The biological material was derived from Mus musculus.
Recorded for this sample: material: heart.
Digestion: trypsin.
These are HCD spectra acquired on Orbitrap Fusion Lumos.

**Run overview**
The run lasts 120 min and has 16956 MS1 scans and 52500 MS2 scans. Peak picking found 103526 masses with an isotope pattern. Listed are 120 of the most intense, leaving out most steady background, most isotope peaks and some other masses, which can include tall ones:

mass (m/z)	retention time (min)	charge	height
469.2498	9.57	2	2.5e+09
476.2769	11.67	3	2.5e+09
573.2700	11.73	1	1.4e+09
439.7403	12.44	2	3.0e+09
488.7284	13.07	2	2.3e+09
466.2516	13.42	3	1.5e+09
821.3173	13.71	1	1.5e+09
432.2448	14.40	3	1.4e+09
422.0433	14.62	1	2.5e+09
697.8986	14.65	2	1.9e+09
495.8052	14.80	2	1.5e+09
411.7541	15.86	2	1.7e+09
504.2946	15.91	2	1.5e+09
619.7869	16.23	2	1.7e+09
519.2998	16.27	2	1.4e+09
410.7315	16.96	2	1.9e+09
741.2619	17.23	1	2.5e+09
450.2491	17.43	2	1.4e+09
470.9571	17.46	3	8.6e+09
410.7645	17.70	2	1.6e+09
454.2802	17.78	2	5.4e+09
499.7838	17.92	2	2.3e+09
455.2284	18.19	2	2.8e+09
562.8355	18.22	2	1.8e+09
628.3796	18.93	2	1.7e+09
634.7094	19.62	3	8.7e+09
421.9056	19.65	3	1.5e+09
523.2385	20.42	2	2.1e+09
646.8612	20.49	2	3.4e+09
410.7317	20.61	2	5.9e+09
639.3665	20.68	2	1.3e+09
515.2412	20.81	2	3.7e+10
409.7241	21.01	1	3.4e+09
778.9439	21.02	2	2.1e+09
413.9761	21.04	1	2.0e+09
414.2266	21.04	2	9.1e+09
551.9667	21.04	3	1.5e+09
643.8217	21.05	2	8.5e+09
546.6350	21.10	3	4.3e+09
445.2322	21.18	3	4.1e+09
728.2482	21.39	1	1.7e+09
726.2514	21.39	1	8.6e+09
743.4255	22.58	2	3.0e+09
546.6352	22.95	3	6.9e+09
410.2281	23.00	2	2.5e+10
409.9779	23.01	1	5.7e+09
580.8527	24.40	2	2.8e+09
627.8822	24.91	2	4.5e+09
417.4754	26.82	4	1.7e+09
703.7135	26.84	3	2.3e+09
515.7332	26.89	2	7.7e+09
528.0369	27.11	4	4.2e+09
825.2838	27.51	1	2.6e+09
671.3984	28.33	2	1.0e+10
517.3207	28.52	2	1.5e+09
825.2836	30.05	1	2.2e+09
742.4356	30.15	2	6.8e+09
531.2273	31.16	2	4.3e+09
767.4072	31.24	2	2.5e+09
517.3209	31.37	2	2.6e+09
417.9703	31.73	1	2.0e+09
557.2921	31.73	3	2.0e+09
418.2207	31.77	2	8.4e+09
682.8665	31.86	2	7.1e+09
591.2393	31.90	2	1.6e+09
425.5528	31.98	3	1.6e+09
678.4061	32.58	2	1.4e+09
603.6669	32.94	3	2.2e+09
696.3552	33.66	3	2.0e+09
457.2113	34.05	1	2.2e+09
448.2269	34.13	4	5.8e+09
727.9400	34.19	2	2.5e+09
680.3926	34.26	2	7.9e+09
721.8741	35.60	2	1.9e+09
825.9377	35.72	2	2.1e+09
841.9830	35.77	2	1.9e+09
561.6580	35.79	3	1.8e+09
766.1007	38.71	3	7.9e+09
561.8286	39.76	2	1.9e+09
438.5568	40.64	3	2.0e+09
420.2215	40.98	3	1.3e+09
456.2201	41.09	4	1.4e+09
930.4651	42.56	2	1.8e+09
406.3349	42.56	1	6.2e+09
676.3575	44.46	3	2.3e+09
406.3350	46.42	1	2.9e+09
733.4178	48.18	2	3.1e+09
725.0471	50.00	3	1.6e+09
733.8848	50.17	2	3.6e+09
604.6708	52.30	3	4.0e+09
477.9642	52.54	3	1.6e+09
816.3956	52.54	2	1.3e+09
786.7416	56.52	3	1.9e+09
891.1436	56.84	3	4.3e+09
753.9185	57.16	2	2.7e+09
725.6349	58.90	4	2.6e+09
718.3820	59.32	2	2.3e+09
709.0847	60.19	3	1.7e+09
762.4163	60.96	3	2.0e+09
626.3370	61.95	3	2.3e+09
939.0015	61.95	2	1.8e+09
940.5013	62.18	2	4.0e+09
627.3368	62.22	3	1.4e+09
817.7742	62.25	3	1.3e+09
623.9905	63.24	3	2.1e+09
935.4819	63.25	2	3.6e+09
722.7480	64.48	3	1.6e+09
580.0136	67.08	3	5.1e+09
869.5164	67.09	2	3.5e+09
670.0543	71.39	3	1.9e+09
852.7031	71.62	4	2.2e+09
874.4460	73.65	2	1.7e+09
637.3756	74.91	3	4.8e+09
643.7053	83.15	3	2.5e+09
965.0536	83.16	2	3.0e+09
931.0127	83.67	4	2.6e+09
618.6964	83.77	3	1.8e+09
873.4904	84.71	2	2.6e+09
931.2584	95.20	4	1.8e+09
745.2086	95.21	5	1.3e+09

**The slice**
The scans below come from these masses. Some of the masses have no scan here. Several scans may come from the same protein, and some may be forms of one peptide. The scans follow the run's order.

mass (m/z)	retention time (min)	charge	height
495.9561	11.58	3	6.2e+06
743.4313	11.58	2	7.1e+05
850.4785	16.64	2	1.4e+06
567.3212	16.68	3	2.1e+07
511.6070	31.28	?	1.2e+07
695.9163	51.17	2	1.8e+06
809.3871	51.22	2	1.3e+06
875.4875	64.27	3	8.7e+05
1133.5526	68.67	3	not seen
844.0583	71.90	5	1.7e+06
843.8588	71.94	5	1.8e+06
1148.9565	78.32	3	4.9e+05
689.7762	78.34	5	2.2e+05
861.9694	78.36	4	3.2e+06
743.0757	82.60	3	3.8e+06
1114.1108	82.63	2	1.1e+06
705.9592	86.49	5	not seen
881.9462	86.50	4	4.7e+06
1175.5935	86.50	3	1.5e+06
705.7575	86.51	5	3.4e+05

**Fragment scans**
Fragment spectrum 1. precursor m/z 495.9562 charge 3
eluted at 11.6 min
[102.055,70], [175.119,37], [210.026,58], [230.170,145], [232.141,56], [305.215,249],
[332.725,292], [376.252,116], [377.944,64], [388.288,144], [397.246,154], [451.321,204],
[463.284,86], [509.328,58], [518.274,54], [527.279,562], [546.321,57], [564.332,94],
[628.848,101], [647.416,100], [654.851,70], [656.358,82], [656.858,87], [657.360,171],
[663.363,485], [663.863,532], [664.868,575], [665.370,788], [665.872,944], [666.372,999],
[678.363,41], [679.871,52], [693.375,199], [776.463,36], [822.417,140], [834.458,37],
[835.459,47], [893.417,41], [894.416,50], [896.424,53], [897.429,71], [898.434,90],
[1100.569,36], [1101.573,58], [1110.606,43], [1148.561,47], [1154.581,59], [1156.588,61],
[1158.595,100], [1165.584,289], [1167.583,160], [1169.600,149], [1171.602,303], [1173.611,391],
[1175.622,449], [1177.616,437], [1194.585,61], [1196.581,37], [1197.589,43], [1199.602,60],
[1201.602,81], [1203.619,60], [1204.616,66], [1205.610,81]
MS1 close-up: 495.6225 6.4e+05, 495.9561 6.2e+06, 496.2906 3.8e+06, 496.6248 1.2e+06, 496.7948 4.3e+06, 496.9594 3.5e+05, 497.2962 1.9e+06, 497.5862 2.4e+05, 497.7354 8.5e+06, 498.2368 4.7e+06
Proposed peptide: [+304.2071]-ASTEEGRK[+304.2071] [high]
Source protein: Small ribosomal subunit protein mS29 (Dap3, Q9ER88)
Explained peaks:
| m/z | ion |
|---|---|
| 102.055 | immonium E |
| 305.215 | whole tag |
| 332.725 | y3++ |
| 376.252 | b1 |
| 397.246 | y4++ |
| 451.321 | y1 |
| 463.284 | b2 |
| 518.274 | b7++ |
| 546.321 | b3-H2O |
| 564.332 | b3 |
| 647.416 | y3-NH3 |
| 693.375 | b4 |
| 776.463 | y4-NH3 |
| 822.417 | b5 |
| 1110.606 | y7 |

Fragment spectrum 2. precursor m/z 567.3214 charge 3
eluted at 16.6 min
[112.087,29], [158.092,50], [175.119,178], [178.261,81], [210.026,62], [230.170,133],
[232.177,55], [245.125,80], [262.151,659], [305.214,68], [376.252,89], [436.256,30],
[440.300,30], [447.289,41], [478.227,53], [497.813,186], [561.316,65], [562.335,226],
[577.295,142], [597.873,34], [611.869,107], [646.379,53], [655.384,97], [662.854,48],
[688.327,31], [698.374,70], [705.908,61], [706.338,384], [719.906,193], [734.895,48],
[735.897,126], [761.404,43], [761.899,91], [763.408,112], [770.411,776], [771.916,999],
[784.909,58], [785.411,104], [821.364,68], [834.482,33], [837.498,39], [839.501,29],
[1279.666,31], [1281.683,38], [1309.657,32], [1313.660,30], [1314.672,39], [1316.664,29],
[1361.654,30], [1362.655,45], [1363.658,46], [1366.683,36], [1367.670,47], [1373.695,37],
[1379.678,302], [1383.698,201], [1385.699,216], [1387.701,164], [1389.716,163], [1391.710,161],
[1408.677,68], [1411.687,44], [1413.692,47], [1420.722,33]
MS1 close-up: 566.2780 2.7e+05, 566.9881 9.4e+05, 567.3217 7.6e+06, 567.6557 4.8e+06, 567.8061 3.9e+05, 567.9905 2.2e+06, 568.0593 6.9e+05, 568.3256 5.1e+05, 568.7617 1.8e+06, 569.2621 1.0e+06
Proposed peptide: [+304.2071]-AAK[+304.2071]DEVSESR [very high]
Source protein: Neurofilament light polypeptide (Nefl, P08551)
Explained peaks:
| m/z | ion |
|---|---|
| 112.087 | immonium R-NH3 |
| 158.092 | y1-NH3 |
| 175.119 | y1 |
| 245.125 | y2-NH3 |
| 262.151 | y2 |
| 305.214 | whole tag |
| 376.252 | b1 |
| 440.300 | b3++ |
| 447.289 | b2 |
| 478.227 | y4 |
| 497.813 | b4++ |
| 561.316 | prec-H2O+++ |
| 562.335 | b5++ |
| 577.295 | y5 |
| 611.869 | b6++ |
| 646.379 | b7-H2O++ |
| 655.384 | b7++ |
| 662.854 | y9++ |
| 688.327 | y6-H2O |
| 706.338 | y6 |
| 719.906 | b8++ |
| 821.364 | y7 |

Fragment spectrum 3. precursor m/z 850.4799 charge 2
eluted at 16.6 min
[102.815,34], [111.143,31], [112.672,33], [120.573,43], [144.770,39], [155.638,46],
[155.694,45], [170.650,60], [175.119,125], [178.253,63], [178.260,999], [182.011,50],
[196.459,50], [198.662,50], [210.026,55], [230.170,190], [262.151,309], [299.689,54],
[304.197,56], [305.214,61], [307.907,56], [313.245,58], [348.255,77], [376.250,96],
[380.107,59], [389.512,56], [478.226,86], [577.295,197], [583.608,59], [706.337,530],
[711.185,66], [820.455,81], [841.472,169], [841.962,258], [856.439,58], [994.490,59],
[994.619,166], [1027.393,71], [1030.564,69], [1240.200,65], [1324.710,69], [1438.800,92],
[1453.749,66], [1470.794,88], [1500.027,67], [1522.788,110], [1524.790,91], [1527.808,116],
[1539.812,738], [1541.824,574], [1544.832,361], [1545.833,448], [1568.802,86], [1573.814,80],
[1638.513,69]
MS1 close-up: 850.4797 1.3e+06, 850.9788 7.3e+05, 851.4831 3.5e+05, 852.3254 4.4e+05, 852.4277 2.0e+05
The same neutral mass as scan 2, at another charge and at about the same time. The peaks in common include that scan's b1, y1, y2, y4, y5 and y6.
Proposed peptide: [+304.2071]-AAK[+304.2071]DEVSESR [very high]
Source protein: Neurofilament light polypeptide (Nefl, P08551)
Explained peaks:
| m/z | ion |
|---|---|
| 175.119 | y1 |
| 262.151 | y2 |
| 305.214 | whole tag |
| 348.255 | a1 |
| 376.250 | b1 |
| 478.226 | y4 |
| 577.295 | y5 |
| 706.337 | y6 |
| 841.472 | prec-H2O++ |
| 841.962 | prec-NH3++ |
| 994.619 | b4 |
| 1324.710 | y9 |
| 1438.800 | b8 |

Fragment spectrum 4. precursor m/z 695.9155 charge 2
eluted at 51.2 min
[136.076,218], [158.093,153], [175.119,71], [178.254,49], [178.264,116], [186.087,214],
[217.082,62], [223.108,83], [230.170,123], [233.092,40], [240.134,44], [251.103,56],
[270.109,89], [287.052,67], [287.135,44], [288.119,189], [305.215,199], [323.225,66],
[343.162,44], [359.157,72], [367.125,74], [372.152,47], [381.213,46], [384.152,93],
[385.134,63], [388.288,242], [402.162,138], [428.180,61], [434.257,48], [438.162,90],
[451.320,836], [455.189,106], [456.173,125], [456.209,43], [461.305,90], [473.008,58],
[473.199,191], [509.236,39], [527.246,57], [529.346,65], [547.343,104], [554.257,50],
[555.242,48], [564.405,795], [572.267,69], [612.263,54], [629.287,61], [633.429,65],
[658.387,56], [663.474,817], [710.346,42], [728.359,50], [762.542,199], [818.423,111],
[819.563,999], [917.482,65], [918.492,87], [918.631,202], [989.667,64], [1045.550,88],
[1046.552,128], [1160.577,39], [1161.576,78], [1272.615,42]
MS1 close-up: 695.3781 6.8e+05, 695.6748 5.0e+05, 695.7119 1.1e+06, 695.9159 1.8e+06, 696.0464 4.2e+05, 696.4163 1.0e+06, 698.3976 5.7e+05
Proposed peptide: NATDAVGVVLK[+304.2071] [very high]
Source protein: Small ribosomal subunit protein mS29 (Dap3, Q9ER88)
Explained peaks:
| m/z | ion |
|---|---|
| 158.093 | a2 |
| 186.087 | b2 |
| 217.082 | TD internal |
| 270.109 | b3-NH3 |
| 287.135 | b3 |
| 288.119 | ATD internal |
| 305.215 | whole tag |
| 343.162 | DAVG internal |
| 359.157 | ATDA internal |
| 384.152 | b4-H2O |
| 385.134 | b4-NH3 |
| 402.162 | b4 |
| 451.320 | y1 |
| 455.189 | b5-H2O |
| 456.173 | b5-NH3 |
| 473.199 | b5 |
| 554.257 | b6-H2O |
| 555.242 | b6-NH3 |
| 564.405 | y2 |
| 572.267 | b6 |
| 612.263 | b7-NH3 |
| 629.287 | b7 |
| 663.474 | y3 |
| 710.346 | b8-H2O |
| 728.359 | b8 |
| 762.542 | y4 |
| 819.563 | y5 |
| 918.631 | y6 |
| 989.667 | y7 |

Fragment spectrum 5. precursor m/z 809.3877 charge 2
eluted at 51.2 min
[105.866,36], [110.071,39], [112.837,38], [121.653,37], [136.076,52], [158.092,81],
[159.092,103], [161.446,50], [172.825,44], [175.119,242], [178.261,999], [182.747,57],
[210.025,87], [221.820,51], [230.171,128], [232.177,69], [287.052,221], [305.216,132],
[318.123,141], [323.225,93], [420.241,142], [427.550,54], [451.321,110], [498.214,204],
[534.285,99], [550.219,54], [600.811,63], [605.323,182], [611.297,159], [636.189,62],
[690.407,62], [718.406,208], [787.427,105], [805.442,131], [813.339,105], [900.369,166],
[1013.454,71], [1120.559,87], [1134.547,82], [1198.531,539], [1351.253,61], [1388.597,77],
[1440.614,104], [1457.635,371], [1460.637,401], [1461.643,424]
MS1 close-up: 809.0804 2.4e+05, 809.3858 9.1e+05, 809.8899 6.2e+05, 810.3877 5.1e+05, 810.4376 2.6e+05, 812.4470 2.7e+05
Proposed peptide: [+304.2071]-DNALSWEYC[+57.0215]R [very high]
Source protein: Hepatocyte growth factor activator serine protease (Hgfac, Q9R098)
Explained peaks:
| m/z | ion |
|---|---|
| 136.076 | immonium Y |
| 158.092 | y1-NH3 |
| 159.092 | immonium W |
| 175.119 | y1 |
| 305.216 | whole tag |
| 318.123 | y2-NH3 |
| 420.241 | b1 |
| 498.214 | y3 |
| 534.285 | b2 |
| 605.323 | b3 |
| 690.407 | a4 |
| 718.406 | b4 |
| 787.427 | b5-H2O |
| 805.442 | b5 |
| 813.339 | y5 |
| 900.369 | y6 |
| 1013.454 | y7 |
| 1120.559 | b7 |
| 1198.531 | y9 |

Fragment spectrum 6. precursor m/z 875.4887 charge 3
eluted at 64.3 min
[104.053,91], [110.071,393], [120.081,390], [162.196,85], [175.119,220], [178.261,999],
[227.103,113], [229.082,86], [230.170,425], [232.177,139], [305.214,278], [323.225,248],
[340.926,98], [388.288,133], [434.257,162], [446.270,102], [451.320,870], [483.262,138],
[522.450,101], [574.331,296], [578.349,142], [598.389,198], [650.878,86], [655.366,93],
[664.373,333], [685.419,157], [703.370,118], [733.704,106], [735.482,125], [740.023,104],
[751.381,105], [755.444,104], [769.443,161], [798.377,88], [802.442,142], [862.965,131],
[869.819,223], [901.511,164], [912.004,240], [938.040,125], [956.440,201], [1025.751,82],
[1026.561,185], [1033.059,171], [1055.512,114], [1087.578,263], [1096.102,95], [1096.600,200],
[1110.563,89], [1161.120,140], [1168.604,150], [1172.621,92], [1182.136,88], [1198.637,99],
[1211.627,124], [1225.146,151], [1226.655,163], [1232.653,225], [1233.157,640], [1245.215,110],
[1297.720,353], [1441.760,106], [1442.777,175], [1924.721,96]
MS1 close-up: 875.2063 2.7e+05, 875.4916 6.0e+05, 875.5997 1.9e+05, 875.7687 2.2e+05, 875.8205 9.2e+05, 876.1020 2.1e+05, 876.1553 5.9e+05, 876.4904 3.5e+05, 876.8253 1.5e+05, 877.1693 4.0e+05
Proposed peptide: [+304.2071]-ESTEK[+304.2071]GSPLGEVVEQGLTR [very high]
Source protein: Small ribosomal subunit protein mS29 (Dap3, Q9ER88)
Explained peaks:
| m/z | ion |
|---|---|
| 175.119 | y1 |
| 305.214 | whole tag |
| 434.257 | b1 |
| 446.270 | y4 |
| 574.331 | y5 |
| 655.366 | b7-H2O++ |
| 664.373 | b7++ |
| 703.370 | y6 |
| 751.381 | b4 |
| 769.443 | b9++ |
| 802.442 | y7 |
| 869.819 | prec-NH3+++ |
| 901.511 | y8 |
| 912.004 | b12++ |
| 1087.578 | y10 |
| 1096.102 | y18++ |
| 1096.600 | y18++ iso1 |
| 1297.720 | y12 |
| 1441.760 | y14 |

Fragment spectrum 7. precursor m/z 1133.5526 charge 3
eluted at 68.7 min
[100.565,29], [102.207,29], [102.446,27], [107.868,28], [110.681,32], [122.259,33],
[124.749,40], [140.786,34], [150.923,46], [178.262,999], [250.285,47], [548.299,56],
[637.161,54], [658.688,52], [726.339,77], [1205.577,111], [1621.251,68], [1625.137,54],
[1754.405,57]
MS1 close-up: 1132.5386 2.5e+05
Proposed peptide: no confident match

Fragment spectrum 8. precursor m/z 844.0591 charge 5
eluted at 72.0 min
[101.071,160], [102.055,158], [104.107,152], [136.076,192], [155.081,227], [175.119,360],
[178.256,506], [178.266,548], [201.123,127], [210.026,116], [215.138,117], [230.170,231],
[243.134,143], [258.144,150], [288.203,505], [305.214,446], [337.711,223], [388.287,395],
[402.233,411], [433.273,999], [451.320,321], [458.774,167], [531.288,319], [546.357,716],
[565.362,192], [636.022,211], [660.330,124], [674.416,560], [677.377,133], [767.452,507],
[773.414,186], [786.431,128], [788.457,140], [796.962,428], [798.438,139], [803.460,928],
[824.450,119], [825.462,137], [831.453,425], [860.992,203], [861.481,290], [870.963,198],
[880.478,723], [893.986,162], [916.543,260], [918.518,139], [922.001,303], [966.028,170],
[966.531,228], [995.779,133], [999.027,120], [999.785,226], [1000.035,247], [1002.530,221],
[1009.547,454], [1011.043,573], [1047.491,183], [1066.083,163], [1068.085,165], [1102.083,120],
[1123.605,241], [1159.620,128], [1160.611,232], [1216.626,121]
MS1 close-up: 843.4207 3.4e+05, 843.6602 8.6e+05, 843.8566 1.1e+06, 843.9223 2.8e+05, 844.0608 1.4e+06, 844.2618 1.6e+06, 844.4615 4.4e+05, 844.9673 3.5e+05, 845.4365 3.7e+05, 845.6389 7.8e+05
Proposed peptide: [+304.2071]-QLQELEDK[+304.2071]QNADISAM[+15.9949]QDTINK[+304.2071]LENELR with an M+1 precursor [high]
Source protein: Neurofilament light polypeptide (Nefl, P08551)
Explained peaks:
| m/z | ion |
|---|---|
| 101.071 | immonium Q |
| 102.055 | immonium E |
| 175.119 | y1 |
| 201.123 | IS internal |
| 215.138 | TI internal |
| 243.134 | EL internal |
| 288.203 | y2 |
| 305.214 | whole tag |
| 433.273 | b1 |
| 531.288 | y4 |
| 546.357 | b2 |
| 660.330 | y5 |
| 674.416 | b3 |
| 677.377 | EDK[+304.2071] internal |
| 767.452 | y10++ |
| 773.414 | y6 |
| 786.431 | b4-NH3 |
| 796.962 | b8++ |
| 803.460 | b4 |
| 860.992 | b9++ |
| 880.478 | y12-NH3++ |
| 916.543 | b5 |
| 1002.530 | b12-NH3++ |
| 1011.043 | b12++ |
| 1160.611 | b7 |

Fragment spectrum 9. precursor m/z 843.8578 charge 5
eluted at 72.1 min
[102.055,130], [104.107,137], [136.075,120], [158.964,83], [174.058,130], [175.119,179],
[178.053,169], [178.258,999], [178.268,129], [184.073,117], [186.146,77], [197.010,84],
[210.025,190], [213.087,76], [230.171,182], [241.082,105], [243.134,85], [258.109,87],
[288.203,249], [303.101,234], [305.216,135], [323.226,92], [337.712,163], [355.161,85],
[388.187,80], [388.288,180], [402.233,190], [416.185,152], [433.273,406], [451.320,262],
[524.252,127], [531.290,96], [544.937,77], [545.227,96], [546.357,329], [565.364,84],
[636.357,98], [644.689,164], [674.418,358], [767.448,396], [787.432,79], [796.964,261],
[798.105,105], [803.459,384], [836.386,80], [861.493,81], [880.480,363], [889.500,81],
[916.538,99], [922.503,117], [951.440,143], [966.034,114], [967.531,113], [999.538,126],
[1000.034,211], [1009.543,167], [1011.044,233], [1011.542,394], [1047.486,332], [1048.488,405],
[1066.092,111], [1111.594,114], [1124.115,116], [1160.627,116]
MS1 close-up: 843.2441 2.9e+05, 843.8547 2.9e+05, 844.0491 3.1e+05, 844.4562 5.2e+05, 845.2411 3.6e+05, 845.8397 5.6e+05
Proposed peptide: [+304.2071]-QLQELEDK[+304.2071]QNADISAM[+15.9949]QDTINK[+304.2071]LENELR [high]
Source protein: Neurofilament light polypeptide (Nefl, P08551)
Explained peaks:
| m/z | ion |
|---|---|
| 102.055 | immonium E |
| 175.119 | y1 |
| 288.203 | y2 |
| 305.216 | whole tag |
| 433.273 | b1 |
| 531.290 | y4 |
| 546.357 | b2 |
| 674.418 | b3 |
| 767.448 | y10++ |
| 796.964 | b8++ |
| 803.459 | b4 |
| 880.480 | y12-NH3++ |
| 916.538 | b5 |
| 1011.044 | b12++ |
| 1011.542 | b12++ iso1 |

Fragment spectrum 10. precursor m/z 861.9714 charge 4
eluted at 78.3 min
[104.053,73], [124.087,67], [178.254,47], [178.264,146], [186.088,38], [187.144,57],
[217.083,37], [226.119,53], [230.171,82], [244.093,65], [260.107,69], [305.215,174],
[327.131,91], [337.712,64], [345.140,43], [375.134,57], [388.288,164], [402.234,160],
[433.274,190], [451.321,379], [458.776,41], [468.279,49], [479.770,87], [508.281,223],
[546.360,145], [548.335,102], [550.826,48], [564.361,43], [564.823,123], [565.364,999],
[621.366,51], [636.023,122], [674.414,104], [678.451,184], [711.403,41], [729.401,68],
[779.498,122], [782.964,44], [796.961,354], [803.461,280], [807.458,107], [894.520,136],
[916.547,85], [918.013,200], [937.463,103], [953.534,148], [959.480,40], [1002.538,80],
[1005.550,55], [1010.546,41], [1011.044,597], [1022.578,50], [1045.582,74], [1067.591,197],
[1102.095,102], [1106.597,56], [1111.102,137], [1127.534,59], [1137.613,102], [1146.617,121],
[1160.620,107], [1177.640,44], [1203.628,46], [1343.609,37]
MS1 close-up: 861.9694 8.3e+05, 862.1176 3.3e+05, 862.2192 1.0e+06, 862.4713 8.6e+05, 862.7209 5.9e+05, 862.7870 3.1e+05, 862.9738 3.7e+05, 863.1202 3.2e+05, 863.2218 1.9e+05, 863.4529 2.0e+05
Against scan 9, the neutral mass is about 770.40 Da lighter. Recurring here: scan 9's b1, b2, b3, b4, b5, b8++ and b12++.
Proposed peptide: [+304.2071]-QLQELEDK[+304.2071]QNADISAMQDTINK[+304.2071] [very high]
Source protein: Neurofilament light polypeptide (Nefl, P08551)
Explained peaks:
| m/z | ion |
|---|---|
| 104.053 | immonium M |
| 186.088 | NA internal |
| 217.083 | DT internal |
| 244.093 | QD internal |
| 260.107 | MQ internal |
| 305.215 | whole tag |
| 327.131 | QDT-H2O internal |
| 345.140 | QDT internal |
| 375.134 | MQD internal |
| 433.274 | b1 |
| 451.321 | y1 |
| 546.360 | b2 |
| 548.335 | y2-NH3 |
| 565.364 | y2 |
| 674.414 | b3 |
| 678.451 | y3 |
| 779.498 | y4 |
| 796.961 | b8++ |
| 803.461 | b4 |
| 894.520 | y5 |
| 916.547 | b5 |
| 918.013 | b10++ |
| 953.534 | b11++ |
| 1002.538 | b12-NH3++ |
| 1005.550 | y6-NH3 |
| 1011.044 | b12++ |
| 1022.578 | y6 |
| 1045.582 | b6 |
| 1067.591 | b13++ |
| 1102.095 | b14-H2O++ |
| 1111.102 | b14++ |
| 1137.613 | b15-H2O++ |
| 1146.617 | b15++ |
| 1160.620 | b7 |
| 1203.628 | b16-NH3++ |

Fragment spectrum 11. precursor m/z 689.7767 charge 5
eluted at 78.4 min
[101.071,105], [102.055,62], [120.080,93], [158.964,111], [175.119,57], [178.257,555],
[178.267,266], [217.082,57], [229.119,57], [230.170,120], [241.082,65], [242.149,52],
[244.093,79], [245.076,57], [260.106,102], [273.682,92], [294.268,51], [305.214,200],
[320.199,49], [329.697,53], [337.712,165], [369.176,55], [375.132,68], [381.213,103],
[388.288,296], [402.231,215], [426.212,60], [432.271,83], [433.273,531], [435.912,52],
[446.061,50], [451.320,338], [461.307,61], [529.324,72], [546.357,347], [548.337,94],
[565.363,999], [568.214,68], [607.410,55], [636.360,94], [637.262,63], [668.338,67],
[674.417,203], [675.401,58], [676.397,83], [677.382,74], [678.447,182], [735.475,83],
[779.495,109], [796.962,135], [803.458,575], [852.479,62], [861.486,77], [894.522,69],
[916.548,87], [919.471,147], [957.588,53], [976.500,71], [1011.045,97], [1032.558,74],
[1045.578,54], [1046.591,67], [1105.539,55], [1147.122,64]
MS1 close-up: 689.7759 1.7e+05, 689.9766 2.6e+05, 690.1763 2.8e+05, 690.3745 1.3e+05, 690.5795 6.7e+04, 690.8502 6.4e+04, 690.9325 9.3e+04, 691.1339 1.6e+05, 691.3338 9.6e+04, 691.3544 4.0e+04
Same neutral mass as scan 10, in a different charge state and at about the same time. Shared peaks include scan 10's b6, b8++, b12++, y1, y2, y3, y4 and y5.
Proposed peptide: [+304.2071]-QLQELEDK[+304.2071]QNADISAMQDTINK[+304.2071] [very high]
Source protein: Neurofilament light polypeptide (Nefl, P08551)
Explained peaks:
| m/z | ion |
|---|---|
| 101.071 | immonium Q |
| 102.055 | immonium E |
| 217.082 | DT internal |
| 229.119 | DI internal |
| 242.149 | LQ internal |
| 244.093 | QD internal |
| 245.076 | ED internal |
| 260.106 | MQ internal |
| 305.214 | whole tag |
| 375.132 | MQD internal |
| 433.273 | b1 |
| 451.320 | y1 |
| 546.357 | b2 |
| 548.337 | y2-NH3 |
| 565.363 | y2 |
| 674.417 | b3 |
| 676.397 | DK[+304.2071]Q internal |
| 677.382 | EDK[+304.2071] internal |
| 678.447 | y3 |
| 779.495 | y4 |
| 796.962 | b8++ |
| 803.458 | b4 |
| 852.479 | b9-NH3++ |
| 894.522 | y5 |
| 916.548 | b5 |
| 1011.045 | b12++ |
| 1045.578 | b6 |
| 1046.591 | b6 iso1 |

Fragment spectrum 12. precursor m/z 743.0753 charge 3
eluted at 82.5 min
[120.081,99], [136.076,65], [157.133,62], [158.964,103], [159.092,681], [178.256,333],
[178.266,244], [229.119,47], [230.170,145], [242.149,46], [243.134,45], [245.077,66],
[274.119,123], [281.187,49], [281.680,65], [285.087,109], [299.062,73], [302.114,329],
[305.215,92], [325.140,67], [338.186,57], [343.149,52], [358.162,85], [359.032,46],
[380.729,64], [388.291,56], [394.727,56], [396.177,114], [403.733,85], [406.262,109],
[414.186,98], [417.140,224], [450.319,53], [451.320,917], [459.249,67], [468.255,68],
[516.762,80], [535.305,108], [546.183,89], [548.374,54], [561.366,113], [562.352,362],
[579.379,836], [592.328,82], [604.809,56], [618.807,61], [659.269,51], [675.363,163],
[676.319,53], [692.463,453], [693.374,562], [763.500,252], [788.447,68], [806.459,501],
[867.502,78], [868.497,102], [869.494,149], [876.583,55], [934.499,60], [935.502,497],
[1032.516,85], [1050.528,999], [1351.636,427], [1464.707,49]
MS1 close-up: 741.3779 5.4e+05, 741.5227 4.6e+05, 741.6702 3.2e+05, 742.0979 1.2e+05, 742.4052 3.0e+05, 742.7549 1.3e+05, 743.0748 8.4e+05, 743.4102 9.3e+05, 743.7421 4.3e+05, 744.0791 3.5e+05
Proposed peptide: [+304.2071]-TEGTLEDWDLAIQK[+304.2071] [very high]
Source protein: Spliceosome associated factor 3, U4/U6 recycling protein (Sart3, Q9JLI8)
Explained peaks:
| m/z | ion |
|---|---|
| 159.092 | immonium W |
| 229.119 | DL internal |
| 242.149 | IQ internal |
| 243.134 | LE internal |
| 245.077 | ED internal |
| 274.119 | DW-CO internal |
| 281.680 | y2-NH3++ |
| 302.114 | DW internal |
| 305.215 | whole tag |
| 358.162 | LED internal |
| 406.262 | b1 |
| 417.140 | DWD internal |
| 451.320 | y1 |
| 535.305 | b2 |
| 546.183 | EDWD internal |
| 561.366 | y2-H2O |
| 562.352 | y2-NH3 |
| 579.379 | y2 |
| 592.328 | b3 |
| 675.363 | b4-H2O |
| 692.463 | y3 |
| 693.374 | b4 |
| 763.500 | y4 |
| 788.447 | b5-H2O |
| 806.459 | b5 |
| 876.583 | y5 |
| 935.502 | b6 |
| 1032.516 | b7-H2O |
| 1050.528 | b7 |
| 1351.636 | b9 |
| 1464.707 | b10 |

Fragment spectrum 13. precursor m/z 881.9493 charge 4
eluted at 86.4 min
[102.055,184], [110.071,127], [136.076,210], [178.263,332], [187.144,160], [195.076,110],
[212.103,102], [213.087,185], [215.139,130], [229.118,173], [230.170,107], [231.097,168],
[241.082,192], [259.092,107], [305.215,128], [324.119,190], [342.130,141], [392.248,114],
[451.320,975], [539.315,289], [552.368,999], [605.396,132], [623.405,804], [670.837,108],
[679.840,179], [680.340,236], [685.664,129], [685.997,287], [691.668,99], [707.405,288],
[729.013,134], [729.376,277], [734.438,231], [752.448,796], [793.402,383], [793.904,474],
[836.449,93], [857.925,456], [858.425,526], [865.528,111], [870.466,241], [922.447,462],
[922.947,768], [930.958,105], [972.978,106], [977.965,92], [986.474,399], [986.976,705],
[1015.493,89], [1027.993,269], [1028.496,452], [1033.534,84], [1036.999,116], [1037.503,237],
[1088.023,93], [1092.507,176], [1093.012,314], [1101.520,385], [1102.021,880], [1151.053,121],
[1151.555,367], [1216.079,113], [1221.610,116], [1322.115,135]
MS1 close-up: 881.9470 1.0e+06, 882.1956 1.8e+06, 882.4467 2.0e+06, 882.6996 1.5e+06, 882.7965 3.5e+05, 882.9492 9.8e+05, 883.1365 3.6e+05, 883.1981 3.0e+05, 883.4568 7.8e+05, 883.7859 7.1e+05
Proposed peptide: [+304.2071]-SFPAYYTSHVQEEQTEVEETIEATK[+304.2071] [very high]
Source protein: Neurofilament light polypeptide (Nefl, P08551)
Explained peaks:
| m/z | ion |
|---|---|
| 102.055 | immonium E |
| 110.071 | immonium H |
| 136.076 | immonium Y |
| 187.144 | TI-CO internal |
| 213.087 | TE-H2O internal |
| 215.139 | TI internal |
| 229.118 | EV internal |
| 231.097 | TE internal |
| 241.082 | EE-H2O internal |
| 259.092 | EE internal |
| 305.215 | whole tag |
| 392.248 | b1 |
| 451.320 | y1 |
| 539.315 | b2 |
| 552.368 | y2 |
| 605.396 | y3-H2O |
| 623.405 | y3 |
| 670.837 | b9-H2O++ |
| 679.840 | b9++ |
| 680.340 | b9++ iso1 |
| 707.405 | b4 |
| 729.376 | b10++ |
| 734.438 | y4-H2O |
| 752.448 | y4 |
| 793.402 | b11++ |
| 793.904 | b11++ iso1 |
| 857.925 | b12++ |
| 858.425 | b12++ iso1 |
| 865.528 | y5 |
| 870.466 | b5 |
| 922.447 | b13++ |
| 922.947 | b13++ iso1 |
| 977.965 | b14-NH3++ |
| 986.474 | b14++ |
| 986.976 | b14++ iso1 |
| 1027.993 | b15-H2O++ |
| 1028.496 | b15-H2O++ iso1 |
| 1033.534 | b6 |
| 1036.999 | b15++ |
| 1037.503 | b15++ iso1 |
| 1092.507 | b16-H2O++ |
| 1093.012 | b16-NH3++ |
| 1101.520 | b16++ |
| 1102.021 | b16++ iso1 |
| 1151.053 | b17++ |
| 1221.610 | b8 |
| 1322.115 | b20-NH3++ |

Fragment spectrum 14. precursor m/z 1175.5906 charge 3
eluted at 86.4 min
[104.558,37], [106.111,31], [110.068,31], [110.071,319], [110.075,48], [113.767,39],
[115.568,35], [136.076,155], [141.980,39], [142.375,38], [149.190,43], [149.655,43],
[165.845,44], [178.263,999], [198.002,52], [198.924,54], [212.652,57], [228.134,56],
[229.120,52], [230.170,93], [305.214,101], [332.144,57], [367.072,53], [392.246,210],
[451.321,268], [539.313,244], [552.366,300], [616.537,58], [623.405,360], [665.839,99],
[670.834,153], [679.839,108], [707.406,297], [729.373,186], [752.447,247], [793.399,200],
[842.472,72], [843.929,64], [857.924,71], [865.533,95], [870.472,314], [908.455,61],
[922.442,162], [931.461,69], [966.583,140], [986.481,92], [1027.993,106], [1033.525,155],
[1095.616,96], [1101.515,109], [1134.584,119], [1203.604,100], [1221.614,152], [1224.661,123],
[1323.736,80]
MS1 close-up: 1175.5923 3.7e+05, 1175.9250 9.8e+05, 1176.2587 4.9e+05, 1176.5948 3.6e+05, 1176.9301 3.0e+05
Same neutral mass as scan 13, in a different charge state and at about the same time. Shared peaks include scan 13's b13++, b14++, b16++, y1, y2, y3, y4 and y5.
Proposed peptide: [+304.2071]-SFPAYYTSHVQEEQTEVEETIEATK[+304.2071] [very high]
Source protein: Neurofilament light polypeptide (Nefl, P08551)
Explained peaks:
| m/z | ion |
|---|---|
| 110.071 | immonium H |
| 136.076 | immonium Y |
| 228.134 | VQ internal |
| 229.120 | EV internal |
| 305.214 | whole tag |
| 392.246 | b1 |
| 451.321 | y1 |
| 539.313 | b2 |
| 552.366 | y2 |
| 623.405 | y3 |
| 670.834 | b9-H2O++ |
| 679.839 | b9++ |
| 707.406 | b4 |
| 729.373 | b10++ |
| 752.447 | y4 |
| 793.399 | b11++ |
| 842.472 | a5 |
| 857.924 | b12++ |
| 865.533 | y5 |
| 870.472 | b5 |
| 922.442 | b13++ |
| 966.583 | y6 |
| 986.481 | b14++ |
| 1027.993 | b15-H2O++ |
| 1033.525 | b6 |
| 1095.616 | y7 |
| 1101.515 | b16++ |
| 1134.584 | b7 |
| 1203.604 | b8-H2O |
| 1221.614 | b8 |
| 1224.661 | y8 |
| 1323.736 | y9 |

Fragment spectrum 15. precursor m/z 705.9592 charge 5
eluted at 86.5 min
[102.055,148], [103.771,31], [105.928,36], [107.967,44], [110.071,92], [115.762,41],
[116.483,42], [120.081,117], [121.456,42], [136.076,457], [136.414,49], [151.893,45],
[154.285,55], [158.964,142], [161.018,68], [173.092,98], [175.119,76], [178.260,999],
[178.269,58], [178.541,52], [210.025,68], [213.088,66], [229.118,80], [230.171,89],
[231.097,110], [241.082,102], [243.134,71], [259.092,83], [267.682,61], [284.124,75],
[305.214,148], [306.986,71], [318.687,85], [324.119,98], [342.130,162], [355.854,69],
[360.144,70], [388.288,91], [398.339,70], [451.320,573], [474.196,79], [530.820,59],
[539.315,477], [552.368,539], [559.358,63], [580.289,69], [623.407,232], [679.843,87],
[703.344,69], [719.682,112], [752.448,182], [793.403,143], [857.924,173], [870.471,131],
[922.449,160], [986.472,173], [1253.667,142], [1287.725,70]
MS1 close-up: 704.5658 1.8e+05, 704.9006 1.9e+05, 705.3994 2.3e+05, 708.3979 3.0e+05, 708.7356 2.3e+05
Proposed peptide: [+304.2071]-SFPAYYTSHVQEEQTEVEETIEATK[+304.2071] with an M+1 precursor [high]
Source protein: Neurofilament light polypeptide (Nefl, P08551)
Explained peaks:
| m/z | ion |
|---|---|
| 102.055 | immonium E |
| 110.071 | immonium H |
| 120.081 | immonium F |
| 136.076 | immonium Y |
| 173.092 | AT internal |
| 213.088 | TE-H2O internal |
| 229.118 | EV internal |
| 231.097 | TE internal |
| 241.082 | EE-H2O internal |
| 243.134 | IE internal |
| 259.092 | EE internal |
| 267.682 | y2-H2O++ |
| 305.214 | whole tag |
| 342.130 | EET-H2O internal |
| 360.144 | EET internal |
| 451.320 | y1 |
| 539.315 | b2 |
| 552.368 | y2 |
| 623.407 | y3 |
| 679.843 | b9++ |
| 752.448 | y4 |
| 793.403 | b11++ |
| 857.924 | b12++ |
| 870.471 | b5 |
| 922.449 | b13++ |
| 986.472 | b14++ |

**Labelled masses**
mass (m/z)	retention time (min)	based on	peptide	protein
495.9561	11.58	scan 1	[+304.2071]-ASTEEGRK[+304.2071]	Dap3
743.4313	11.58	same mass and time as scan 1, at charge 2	[+304.2071]-ASTEEGRK[+304.2071]	Dap3
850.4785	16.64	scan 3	[+304.2071]-AAK[+304.2071]DEVSESR	Nefl
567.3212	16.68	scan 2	[+304.2071]-AAK[+304.2071]DEVSESR	Nefl
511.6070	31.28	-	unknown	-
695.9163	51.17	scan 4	NATDAVGVVLK[+304.2071]	Dap3
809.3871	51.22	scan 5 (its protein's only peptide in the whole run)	[+304.2071]-DNALSWEYC[+57.0215]R	Hgfac (rests on one peptide)
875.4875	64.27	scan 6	[+304.2071]-ESTEK[+304.2071]GSPLGEVVEQGLTR	Dap3
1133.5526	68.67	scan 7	unknown	-
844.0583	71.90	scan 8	[+304.2071]-QLQELEDK[+304.2071]QNADISAM[+15.9949]QDTINK[+304.2071]LENELR with an M+1 precursor	Nefl
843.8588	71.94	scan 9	[+304.2071]-QLQELEDK[+304.2071]QNADISAM[+15.9949]QDTINK[+304.2071]LENELR	Nefl
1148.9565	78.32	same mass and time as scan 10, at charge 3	[+304.2071]-QLQELEDK[+304.2071]QNADISAMQDTINK[+304.2071]	Nefl
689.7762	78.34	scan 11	[+304.2071]-QLQELEDK[+304.2071]QNADISAMQDTINK[+304.2071]	Nefl
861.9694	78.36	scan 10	[+304.2071]-QLQELEDK[+304.2071]QNADISAMQDTINK[+304.2071]	Nefl
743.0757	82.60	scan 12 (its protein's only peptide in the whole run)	[+304.2071]-TEGTLEDWDLAIQK[+304.2071]	Sart3 (rests on one peptide)
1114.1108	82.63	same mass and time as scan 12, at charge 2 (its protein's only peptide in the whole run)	[+304.2071]-TEGTLEDWDLAIQK[+304.2071]	Sart3 (rests on one peptide)
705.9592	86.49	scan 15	[+304.2071]-SFPAYYTSHVQEEQTEVEETIEATK[+304.2071] with an M+1 precursor	Nefl
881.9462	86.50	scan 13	[+304.2071]-SFPAYYTSHVQEEQTEVEETIEATK[+304.2071]	Nefl
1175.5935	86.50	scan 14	[+304.2071]-SFPAYYTSHVQEEQTEVEETIEATK[+304.2071]	Nefl
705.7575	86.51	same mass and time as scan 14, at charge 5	[+304.2071]-SFPAYYTSHVQEEQTEVEETIEATK[+304.2071]	Nefl

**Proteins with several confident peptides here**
- Scans 1, 4 and 6: 3 peptides of Small ribosomal subunit protein mS29 (Dap3, Q9ER88). These scans cover residues 207-225, 228-238 and 364-371 of its 391 residues.
- Scans 2, 3, 8, 9, 10, 11, 13, 14 and 15: 4 peptides of Neurofilament light polypeptide (Nefl, P08551). These scans cover residues 301-310, 333-360 and 439-463 of its 543 residues.